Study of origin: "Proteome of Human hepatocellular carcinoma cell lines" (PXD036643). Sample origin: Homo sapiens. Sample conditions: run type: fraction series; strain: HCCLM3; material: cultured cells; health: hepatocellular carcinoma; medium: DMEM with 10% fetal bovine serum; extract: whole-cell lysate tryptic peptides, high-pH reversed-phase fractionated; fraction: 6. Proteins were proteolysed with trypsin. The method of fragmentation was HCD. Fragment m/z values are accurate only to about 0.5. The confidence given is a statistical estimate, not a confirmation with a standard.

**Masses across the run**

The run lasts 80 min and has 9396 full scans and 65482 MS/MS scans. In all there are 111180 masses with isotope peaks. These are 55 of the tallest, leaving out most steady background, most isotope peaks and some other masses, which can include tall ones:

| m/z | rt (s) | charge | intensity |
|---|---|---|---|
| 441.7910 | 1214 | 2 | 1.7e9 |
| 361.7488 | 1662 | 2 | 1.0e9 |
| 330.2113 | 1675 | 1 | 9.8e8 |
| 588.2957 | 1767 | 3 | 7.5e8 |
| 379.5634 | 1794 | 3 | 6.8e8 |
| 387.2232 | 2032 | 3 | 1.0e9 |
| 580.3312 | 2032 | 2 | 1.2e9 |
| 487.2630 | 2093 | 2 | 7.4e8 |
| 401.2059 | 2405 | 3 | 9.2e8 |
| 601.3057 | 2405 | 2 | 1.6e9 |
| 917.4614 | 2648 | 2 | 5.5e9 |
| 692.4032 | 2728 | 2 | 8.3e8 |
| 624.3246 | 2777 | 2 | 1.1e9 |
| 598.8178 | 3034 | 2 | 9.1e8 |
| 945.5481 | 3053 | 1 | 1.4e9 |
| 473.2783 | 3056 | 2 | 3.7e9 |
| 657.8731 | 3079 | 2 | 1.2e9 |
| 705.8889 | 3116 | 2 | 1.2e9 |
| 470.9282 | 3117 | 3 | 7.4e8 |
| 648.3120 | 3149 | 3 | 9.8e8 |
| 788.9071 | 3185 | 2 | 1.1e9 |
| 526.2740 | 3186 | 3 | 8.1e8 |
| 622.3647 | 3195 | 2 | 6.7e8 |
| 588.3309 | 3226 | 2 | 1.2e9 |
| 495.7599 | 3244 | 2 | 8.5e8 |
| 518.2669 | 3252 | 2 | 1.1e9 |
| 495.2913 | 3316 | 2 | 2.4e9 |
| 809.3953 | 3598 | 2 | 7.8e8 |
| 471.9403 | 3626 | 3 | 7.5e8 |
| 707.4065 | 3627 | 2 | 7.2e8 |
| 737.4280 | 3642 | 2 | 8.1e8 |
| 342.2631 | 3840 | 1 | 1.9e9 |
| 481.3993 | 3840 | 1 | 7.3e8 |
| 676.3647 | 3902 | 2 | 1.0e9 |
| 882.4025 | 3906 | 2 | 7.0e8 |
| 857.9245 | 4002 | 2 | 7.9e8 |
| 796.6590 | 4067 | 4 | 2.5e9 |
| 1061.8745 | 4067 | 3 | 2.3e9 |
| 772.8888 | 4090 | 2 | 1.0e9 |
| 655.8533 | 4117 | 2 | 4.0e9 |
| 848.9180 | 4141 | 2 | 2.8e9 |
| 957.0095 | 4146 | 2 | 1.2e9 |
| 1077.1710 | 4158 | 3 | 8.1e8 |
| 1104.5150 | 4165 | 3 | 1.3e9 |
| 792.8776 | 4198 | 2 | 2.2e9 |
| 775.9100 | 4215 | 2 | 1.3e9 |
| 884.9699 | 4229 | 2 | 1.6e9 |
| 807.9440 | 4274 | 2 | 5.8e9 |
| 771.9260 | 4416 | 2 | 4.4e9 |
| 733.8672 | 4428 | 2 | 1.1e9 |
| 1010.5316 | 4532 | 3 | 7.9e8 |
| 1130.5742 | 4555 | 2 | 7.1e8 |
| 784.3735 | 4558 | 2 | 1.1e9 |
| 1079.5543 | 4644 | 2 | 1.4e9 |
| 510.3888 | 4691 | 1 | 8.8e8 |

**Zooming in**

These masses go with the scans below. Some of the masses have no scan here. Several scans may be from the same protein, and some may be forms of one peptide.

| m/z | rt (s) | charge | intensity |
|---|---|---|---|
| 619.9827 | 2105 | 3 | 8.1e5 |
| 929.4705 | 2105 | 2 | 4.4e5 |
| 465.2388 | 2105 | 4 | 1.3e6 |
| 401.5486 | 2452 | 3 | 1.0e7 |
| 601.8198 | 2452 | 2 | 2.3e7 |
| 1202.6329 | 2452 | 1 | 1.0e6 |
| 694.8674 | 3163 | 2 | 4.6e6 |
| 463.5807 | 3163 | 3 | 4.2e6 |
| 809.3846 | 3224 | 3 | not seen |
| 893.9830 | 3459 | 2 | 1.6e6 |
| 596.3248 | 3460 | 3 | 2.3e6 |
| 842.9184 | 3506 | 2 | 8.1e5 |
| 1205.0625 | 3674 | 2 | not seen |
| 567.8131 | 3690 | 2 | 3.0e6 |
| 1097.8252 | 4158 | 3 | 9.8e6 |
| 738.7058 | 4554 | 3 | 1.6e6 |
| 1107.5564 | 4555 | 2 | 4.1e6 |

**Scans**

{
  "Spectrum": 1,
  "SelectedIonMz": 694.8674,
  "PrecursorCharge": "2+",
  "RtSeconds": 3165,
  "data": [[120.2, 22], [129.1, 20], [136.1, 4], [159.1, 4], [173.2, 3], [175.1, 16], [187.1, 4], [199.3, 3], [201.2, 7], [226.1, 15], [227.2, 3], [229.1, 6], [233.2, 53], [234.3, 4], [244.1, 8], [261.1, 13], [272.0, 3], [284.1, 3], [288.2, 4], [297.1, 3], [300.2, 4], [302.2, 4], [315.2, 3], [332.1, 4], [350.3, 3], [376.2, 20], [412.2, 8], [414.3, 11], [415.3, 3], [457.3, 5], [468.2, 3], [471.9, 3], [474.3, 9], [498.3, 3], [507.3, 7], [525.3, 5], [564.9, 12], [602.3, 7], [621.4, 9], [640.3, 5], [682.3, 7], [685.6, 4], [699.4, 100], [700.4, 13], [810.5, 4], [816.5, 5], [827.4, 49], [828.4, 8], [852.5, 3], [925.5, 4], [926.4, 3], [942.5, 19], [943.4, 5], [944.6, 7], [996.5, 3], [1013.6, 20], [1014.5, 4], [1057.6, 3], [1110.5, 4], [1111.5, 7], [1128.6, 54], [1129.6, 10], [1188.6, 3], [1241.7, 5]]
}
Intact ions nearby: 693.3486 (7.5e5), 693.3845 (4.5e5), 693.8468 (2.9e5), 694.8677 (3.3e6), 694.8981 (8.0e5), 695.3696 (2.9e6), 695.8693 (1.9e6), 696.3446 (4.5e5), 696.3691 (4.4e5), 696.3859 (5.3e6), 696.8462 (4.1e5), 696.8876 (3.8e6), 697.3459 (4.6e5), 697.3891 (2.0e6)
Interpretation: FLDADKPQWLR
Confidence: 99%
Other contenders: none in contention
Fragment ions: 159.1 immonium W, 175.1 y1, 233.2 a2, 244.1 b2-NH3, 261.1 b2, 288.2 y2, 350.3 y5^2, 376.2 b3, 414.3 y6^2, 457.3 y3-NH3, 471.9 y7^2, 474.3 y3, 507.3 y8^2, 564.9 y9^2, 602.3 y4, 621.4 y10^2, 682.3 y5-NH3, 699.4 y5, 700.4 y5 M+1, 810.5 y6-NH3, 827.4 y6, 828.4 y6 M+1, 925.5 y7-NH3, 942.5 y7, 943.4 y7 M+1, 996.5 y8-NH3, 1013.6 y8, 1014.5 y8 M+1, 1110.5 y9-H2O, 1111.5 y9-NH3, 1128.6 y9, 1129.6 y9 M+1, 1241.7 y10

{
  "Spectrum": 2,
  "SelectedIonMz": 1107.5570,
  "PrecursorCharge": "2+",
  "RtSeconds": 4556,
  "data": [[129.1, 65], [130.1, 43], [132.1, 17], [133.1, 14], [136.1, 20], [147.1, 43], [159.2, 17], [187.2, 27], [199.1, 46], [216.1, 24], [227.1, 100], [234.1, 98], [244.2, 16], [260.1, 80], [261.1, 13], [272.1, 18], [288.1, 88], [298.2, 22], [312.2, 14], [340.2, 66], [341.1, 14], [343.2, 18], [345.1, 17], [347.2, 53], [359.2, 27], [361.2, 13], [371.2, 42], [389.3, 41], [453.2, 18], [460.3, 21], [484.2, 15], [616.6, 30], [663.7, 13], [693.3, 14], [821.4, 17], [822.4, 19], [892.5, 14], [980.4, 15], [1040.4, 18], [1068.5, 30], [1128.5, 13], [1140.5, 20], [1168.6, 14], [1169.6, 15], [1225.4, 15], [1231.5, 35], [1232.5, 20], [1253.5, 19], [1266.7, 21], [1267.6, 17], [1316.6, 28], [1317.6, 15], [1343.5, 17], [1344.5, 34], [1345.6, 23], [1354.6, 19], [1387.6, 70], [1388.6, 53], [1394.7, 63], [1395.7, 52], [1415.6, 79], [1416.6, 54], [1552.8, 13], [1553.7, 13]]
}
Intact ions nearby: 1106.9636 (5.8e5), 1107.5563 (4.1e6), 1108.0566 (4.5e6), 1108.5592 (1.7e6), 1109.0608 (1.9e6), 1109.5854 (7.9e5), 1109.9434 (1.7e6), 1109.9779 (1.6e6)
Interpretation: TWTLC[Carbamidomethyl]GTPEYLAPEIILSK and a sodium ion in place of a proton (+21.982 Da), position not fixed by the fragments
Confidence: 90%
Other contenders: none in contention
Fragment ions: 129.1 y1-H2O, 136.1 immonium Y, 147.1 y1, 159.2 immonium W, 216.1 y2-H2O, 234.1 y2, 260.1 a2, 288.1 b2, 347.2 y3, 361.2 a3, 371.2 b3-H2O, 389.3 b3, 460.3 y4, 484.2 b4-H2O, 821.4 y7, 892.5 y8, 1168.6 y10, 1394.7 y12, 1395.7 y12 M+1, 1552.8 y14, 1553.7 y14 M+1

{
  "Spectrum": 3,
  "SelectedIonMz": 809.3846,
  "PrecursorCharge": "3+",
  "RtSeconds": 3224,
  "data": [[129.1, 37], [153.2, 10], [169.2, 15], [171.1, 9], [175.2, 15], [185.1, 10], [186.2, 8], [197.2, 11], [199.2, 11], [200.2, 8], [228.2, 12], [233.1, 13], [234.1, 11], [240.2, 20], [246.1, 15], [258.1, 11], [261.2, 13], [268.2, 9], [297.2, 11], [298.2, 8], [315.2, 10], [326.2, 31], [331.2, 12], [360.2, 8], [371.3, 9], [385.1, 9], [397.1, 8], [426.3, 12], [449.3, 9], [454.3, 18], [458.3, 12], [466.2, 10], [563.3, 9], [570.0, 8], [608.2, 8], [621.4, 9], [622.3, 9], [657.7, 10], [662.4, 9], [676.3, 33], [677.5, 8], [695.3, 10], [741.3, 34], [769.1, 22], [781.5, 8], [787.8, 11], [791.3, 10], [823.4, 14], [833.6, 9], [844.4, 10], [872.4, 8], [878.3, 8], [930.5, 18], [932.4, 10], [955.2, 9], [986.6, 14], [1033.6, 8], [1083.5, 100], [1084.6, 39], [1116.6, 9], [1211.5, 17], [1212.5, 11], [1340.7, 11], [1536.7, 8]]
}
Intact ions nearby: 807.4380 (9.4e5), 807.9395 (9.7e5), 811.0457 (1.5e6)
Interpretation: QGSSTSSSPAPVEKPYFPIC[Carbamidomethyl]MR
Confidence: 99%
Other contenders: none in contention
Fragment ions: 175.2 y1, 360.2 b4, 466.2 y3, 608.2 b13^2, 676.3 y5, 769.1 y12^2, 791.3 a9, 823.4 y6, 872.4 b10-H2O, 1083.5 y8, 1084.6 y8 M+1, 1211.5 y9, 1212.5 y9 M+1, 1340.7 y10, 1536.7 y12

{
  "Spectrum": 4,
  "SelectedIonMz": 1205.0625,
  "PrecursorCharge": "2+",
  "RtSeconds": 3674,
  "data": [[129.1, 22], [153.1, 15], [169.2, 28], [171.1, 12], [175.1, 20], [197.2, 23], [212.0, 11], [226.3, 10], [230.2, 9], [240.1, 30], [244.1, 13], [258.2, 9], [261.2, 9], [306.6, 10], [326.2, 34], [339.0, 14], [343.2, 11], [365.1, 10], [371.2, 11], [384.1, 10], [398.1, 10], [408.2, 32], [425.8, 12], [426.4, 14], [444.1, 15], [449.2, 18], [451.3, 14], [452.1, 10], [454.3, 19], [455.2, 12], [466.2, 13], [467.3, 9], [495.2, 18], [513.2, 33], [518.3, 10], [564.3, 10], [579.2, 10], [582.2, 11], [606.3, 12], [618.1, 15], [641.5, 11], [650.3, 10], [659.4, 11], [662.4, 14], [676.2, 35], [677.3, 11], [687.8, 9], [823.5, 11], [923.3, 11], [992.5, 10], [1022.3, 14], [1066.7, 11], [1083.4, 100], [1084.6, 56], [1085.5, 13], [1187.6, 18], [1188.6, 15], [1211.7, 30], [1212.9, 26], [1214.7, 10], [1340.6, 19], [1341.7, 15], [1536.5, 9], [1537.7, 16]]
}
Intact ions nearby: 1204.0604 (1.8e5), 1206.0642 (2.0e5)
Compared with scan 3, the neutral mass is about 17.02 Da lighter. The peaks in common include scan 3's y1, y3, y5, y8, y9 and y10. Shifted by that mass: scan 3's b4 to 343.2.
Interpretation: [Gln->pyro-Glu]-QGSSTSSSPAPVEKPYFPIC[Carbamidomethyl]MR
Confidence: 99%
Other contenders: none in contention
Fragment ions: 175.1 y1, 326.2 b4-NH3, 343.2 b4, 444.1 b5, 449.2 y3-NH3, 466.2 y3, 513.2 b6-H2O, 579.2 y4, 618.1 b7, 676.2 y5, 677.3 y5 M+1, 1083.4 y8, 1084.6 y8 M+1, 1211.7 y9, 1212.9 y9 M+1, 1340.6 y10, 1341.7 y10 M+1

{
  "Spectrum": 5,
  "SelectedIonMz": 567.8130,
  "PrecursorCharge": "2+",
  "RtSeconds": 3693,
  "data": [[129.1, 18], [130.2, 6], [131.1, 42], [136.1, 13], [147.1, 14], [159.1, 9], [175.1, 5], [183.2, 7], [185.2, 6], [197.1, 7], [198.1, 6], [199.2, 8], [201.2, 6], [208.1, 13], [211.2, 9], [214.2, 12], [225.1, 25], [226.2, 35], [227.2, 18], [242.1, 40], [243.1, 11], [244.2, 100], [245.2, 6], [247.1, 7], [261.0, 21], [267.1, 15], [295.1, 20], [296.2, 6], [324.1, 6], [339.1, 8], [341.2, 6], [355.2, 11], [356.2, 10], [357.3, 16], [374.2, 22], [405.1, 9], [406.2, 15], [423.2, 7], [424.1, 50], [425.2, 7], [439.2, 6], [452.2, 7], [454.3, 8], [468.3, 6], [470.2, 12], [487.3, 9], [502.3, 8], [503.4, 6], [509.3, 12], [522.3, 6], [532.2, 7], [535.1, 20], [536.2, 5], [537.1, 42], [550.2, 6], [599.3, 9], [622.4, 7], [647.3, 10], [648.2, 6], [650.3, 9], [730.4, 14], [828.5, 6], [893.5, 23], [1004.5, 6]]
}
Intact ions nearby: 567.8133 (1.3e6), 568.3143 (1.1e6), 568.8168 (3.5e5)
Interpretation: LQYMELIPK
Confidence: 99%
Other contenders: none in contention
Fragment ions: 129.1 y1-H2O, 136.1 immonium Y, 147.1 y1, 214.2 a2, 225.1 b2-NH3, 226.2 y2-H2O, 242.1 b2, 244.2 y2, 339.1 y3-H2O, 357.3 y3, 405.1 b3, 502.3 y8-H2O^2, 536.2 b4, 599.3 y5, 647.3 b5-H2O, 730.4 y6, 893.5 y7, 1004.5 y8-NH3

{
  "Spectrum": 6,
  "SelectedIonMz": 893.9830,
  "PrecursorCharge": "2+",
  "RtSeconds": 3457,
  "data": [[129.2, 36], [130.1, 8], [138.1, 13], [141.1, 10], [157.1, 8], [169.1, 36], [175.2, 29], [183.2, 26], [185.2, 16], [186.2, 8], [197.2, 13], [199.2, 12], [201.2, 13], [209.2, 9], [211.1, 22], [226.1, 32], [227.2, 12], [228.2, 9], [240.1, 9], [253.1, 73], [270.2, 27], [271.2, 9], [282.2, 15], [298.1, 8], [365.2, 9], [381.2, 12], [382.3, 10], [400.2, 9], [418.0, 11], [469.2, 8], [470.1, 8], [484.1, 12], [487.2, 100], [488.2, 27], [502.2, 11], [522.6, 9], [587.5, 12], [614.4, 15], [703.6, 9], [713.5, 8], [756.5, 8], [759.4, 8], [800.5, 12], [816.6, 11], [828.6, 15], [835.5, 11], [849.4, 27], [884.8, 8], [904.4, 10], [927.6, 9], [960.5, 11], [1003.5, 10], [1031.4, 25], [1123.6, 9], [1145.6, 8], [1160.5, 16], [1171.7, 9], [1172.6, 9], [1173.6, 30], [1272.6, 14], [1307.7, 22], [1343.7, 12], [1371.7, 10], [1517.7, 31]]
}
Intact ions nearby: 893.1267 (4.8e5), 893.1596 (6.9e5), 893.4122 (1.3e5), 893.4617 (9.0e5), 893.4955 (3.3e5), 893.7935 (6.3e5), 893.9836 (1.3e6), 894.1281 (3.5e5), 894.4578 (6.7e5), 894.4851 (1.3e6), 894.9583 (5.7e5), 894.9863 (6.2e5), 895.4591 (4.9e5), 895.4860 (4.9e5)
Interpretation: LRPLFEAC[Carbamidomethyl]GEVVQIR
Confidence: 99%
Other contenders: none in contention
Fragment ions: 157.1 y1-H2O, 175.2 y1, 253.1 b2-NH3, 270.2 b2, 587.5 b10^2, 614.4 y5, 756.5 b6, 759.4 y13^2, 800.5 y7, 828.6 y14-H2O^2, 960.5 y8, 1031.4 y9, 1145.6 a10, 1160.5 y10, 1173.6 b10, 1272.6 b11, 1307.7 y11, 1343.7 a12, 1371.7 b12, 1517.7 y13

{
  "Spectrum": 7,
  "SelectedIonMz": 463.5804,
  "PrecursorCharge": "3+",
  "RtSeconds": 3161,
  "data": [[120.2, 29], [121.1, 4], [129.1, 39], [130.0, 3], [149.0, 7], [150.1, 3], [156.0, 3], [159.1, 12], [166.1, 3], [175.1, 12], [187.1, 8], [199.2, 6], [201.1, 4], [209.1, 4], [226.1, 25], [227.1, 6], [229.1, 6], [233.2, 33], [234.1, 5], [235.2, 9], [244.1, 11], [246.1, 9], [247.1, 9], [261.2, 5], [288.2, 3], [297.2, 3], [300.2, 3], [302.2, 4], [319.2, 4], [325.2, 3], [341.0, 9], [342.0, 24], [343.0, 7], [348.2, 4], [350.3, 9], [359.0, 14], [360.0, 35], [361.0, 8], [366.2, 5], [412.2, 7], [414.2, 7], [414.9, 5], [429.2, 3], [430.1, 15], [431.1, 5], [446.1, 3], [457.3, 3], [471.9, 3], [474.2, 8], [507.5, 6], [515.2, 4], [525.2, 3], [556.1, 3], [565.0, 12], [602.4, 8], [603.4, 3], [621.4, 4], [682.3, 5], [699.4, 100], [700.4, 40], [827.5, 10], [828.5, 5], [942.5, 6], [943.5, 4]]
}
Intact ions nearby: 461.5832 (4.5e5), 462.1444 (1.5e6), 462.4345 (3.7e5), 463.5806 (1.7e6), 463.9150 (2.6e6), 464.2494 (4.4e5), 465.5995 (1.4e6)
The same neutral mass as scan 1, in a different charge state and at about the same time. The peaks in common include scan 1's y5, y5^2, y6, y7, y7^2, y8^2, y9^2 and y10^2.
Interpretation: FLDADKPQWLR
Confidence: 99%
Other contenders: none in contention
Fragment ions: 159.1 immonium W, 175.1 y1, 233.2 a2, 244.1 b2-NH3, 261.2 b2, 288.2 y2, 348.2 a3, 350.3 y5^2, 429.2 b4-H2O, 457.3 y3-NH3, 471.9 y7^2, 474.2 y3, 507.5 y8^2, 565.0 y9^2, 602.4 y4, 603.4 y4 M+1, 621.4 y10^2, 682.3 y5-NH3, 699.4 y5, 700.4 y5 M+1, 827.5 y6, 828.5 y6 M+1, 942.5 y7, 943.5 y7 M+1

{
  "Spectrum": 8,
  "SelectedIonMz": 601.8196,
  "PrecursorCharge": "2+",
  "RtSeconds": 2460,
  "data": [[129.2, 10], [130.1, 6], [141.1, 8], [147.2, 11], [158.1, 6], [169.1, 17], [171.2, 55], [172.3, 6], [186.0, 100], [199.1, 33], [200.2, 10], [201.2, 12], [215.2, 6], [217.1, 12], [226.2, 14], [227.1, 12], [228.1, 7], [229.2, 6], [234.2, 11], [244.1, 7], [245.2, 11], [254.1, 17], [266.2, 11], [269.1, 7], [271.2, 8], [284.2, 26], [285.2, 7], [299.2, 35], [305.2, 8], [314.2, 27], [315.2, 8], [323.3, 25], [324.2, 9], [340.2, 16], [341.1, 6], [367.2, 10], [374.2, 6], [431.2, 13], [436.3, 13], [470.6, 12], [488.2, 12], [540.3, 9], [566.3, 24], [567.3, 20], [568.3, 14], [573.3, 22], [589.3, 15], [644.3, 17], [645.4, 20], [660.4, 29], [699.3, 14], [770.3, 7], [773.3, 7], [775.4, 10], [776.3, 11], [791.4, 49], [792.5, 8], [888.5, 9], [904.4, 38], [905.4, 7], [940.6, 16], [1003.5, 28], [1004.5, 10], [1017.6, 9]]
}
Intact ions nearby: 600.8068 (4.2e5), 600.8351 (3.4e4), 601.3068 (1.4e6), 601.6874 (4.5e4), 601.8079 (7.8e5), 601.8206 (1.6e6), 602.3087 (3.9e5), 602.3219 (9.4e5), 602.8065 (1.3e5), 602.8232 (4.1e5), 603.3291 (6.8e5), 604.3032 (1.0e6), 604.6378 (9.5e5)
Interpretation: QGIHHAAGQVGK
Confidence: 90%
Other contenders: none in contention
Fragment ions: 147.2 y1, 158.1 a2, 169.1 b2-NH3, 186.0 b2, 271.2 a3, 299.2 b3, 431.2 y4, 436.3 b4, 488.2 y5, 573.3 b5, 644.3 b6, 904.4 y9, 905.4 y9 M+1, 1017.6 y10

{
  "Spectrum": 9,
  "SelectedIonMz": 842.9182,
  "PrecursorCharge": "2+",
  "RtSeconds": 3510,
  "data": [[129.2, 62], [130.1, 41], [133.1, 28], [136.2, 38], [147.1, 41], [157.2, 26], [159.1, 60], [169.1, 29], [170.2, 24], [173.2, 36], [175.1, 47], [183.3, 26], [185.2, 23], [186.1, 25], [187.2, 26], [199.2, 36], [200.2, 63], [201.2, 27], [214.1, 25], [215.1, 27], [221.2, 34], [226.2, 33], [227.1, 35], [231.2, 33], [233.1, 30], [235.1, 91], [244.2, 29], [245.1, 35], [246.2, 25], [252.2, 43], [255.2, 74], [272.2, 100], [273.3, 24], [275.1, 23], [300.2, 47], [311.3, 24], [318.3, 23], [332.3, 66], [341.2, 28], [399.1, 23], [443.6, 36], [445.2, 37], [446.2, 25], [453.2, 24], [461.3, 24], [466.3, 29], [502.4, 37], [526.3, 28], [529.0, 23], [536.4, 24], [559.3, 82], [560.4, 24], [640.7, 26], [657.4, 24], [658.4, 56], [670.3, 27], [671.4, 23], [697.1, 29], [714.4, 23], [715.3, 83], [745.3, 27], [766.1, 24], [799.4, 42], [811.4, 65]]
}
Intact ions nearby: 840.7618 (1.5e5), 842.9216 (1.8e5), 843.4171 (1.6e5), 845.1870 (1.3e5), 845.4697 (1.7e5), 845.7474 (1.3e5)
Interpretation: WLEYGQYSVGGIGQK
Confidence: 99%
Other contenders: none in contention
Fragment ions: 136.2 immonium Y, 147.1 y1, 272.2 a2, 275.1 y2, 300.2 b2, 332.3 y3, 445.2 y4, 502.4 y5, 559.3 y6, 560.4 y6 M+1, 658.4 y7, 745.3 y8

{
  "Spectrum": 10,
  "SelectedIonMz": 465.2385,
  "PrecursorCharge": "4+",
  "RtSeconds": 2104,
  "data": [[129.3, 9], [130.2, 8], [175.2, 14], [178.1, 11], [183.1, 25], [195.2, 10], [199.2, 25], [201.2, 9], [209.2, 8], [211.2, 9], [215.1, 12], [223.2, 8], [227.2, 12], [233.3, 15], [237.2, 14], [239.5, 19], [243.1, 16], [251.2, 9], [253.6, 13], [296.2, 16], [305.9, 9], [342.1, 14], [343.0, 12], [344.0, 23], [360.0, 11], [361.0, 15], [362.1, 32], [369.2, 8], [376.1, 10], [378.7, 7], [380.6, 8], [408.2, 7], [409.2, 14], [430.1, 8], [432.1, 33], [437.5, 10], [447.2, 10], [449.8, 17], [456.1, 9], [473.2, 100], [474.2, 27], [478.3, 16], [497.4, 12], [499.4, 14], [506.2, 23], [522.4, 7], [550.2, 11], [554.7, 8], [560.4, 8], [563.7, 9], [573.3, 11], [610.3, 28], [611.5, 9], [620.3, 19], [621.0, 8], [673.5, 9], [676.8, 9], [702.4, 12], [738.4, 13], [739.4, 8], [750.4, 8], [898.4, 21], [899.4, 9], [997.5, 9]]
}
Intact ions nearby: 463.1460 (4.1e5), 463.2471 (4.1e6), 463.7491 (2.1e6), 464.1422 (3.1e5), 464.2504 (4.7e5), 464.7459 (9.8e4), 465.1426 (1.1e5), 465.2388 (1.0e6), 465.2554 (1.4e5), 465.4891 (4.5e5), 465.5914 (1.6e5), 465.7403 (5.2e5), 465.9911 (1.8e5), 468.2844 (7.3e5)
Interpretation: PLTGHLLEVC[Carbamidomethyl]QHPNSR
Confidence: 99%
Other contenders: none in contention
Fragment ions: 175.2 y1, 183.1 a2, 211.2 b2, 237.2 y4^2, 305.9 y5^2, 369.2 b4, 376.1 y3, 449.8 y7^2, 473.2 y4, 474.2 y4 M+1, 478.3 a5, 499.4 y8^2, 506.2 b5, 554.7 y9-H2O^2, 563.7 y9^2, 610.3 y5, 611.5 y5 M+1, 620.3 y10^2, 676.8 y11^2, 738.4 y6, 739.4 y6 M+1, 898.4 y7, 899.4 y7 M+1, 997.5 y8

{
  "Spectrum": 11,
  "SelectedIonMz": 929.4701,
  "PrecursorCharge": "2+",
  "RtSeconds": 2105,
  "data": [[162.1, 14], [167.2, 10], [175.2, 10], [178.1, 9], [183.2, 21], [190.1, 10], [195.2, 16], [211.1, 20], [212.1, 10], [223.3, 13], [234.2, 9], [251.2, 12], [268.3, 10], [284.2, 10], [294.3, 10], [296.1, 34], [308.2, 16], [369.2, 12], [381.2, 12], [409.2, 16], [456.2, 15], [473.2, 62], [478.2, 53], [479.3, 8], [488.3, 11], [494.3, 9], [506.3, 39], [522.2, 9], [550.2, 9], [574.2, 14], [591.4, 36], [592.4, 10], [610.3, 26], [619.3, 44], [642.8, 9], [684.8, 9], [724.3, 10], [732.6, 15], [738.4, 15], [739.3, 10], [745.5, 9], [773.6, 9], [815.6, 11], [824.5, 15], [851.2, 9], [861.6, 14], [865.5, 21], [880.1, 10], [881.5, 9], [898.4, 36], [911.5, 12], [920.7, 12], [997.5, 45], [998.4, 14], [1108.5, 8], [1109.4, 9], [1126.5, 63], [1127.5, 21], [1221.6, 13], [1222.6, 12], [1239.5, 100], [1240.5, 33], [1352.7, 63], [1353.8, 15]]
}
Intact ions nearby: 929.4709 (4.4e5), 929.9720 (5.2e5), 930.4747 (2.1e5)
Same neutral mass as scan 10, at another charge and at about the same time. Recurring here: that scan's b4, b5, y1, y4, y5, y6, y7 and y8.
Interpretation: PLTGHLLEVC[Carbamidomethyl]QHPNSR
Confidence: 99%
Other contenders: none in contention
Fragment ions: 175.2 y1, 183.2 a2, 211.1 b2, 284.2 a3, 369.2 b4, 456.2 y4-NH3, 473.2 y4, 478.2 a5, 506.3 b5, 591.4 a6, 610.3 y5, 619.3 b6, 738.4 y6, 745.5 y12^2, 824.5 y14^2, 861.6 b8, 898.4 y7, 920.7 precursor-H2O^2, 997.5 y8, 998.4 y8 M+1, 1126.5 y9, 1127.5 y9 M+1, 1239.5 y10, 1240.5 y10 M+1, 1352.7 y11, 1353.8 y11 M+1

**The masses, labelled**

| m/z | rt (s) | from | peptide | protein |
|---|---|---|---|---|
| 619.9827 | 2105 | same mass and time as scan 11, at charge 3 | PLTGHLLEVC[Carbamidomethyl]QHPNSR | MON2 |
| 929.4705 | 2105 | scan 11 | PLTGHLLEVC[Carbamidomethyl]QHPNSR | MON2 |
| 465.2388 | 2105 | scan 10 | PLTGHLLEVC[Carbamidomethyl]QHPNSR | MON2 |
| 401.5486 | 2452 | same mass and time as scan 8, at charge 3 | QGIHHAAGQVGK | SBSN |
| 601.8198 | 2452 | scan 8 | QGIHHAAGQVGK | SBSN |
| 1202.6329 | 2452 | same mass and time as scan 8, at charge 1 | QGIHHAAGQVGK | SBSN |
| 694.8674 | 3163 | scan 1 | FLDADKPQWLR | MON2 |
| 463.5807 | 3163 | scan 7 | FLDADKPQWLR | MON2 |
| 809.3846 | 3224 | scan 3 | QGSSTSSSPAPVEKPYFPIC[Carbamidomethyl]MR | MON2 |
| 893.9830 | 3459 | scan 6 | LRPLFEAC[Carbamidomethyl]GEVVQIR | SART3 |
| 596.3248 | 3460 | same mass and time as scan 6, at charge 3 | LRPLFEAC[Carbamidomethyl]GEVVQIR | SART3 |
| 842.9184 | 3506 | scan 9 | WLEYGQYSVGGIGQK | SART3 |
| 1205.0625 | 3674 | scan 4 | [Gln->pyro-Glu]-QGSSTSSSPAPVEKPYFPIC[Carbamidomethyl]MR | MON2 |
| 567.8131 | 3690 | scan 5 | LQYMELIPK | LMCD1 |
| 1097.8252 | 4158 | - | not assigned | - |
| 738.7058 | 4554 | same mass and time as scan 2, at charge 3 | TWTLC[Carbamidomethyl]GTPEYLAPEIILSK with a sodium ion in place of a proton (+21.982 Da) (unlocalised) | PRKACA (or a close relative) |
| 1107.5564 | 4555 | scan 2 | TWTLC[Carbamidomethyl]GTPEYLAPEIILSK + a sodium ion in place of a proton (+21.982 Da) (site open) | PRKACA (or a close relative) |

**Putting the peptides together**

- Scans 1, 3, 4, 7, 10 and 11: 3 peptides of Protein MON2 homolog (MON2, Q7Z3U7). These scans cover residues 291-312, 342-352 and 815-830 of its 1717 residues.
- Scans 6 and 9: 2 peptides of Spliceosome associated factor 3, U4/U6 recycling protein (SART3, Q15020). These scans cover residues 186-200 and 722-736 of its 963 residues.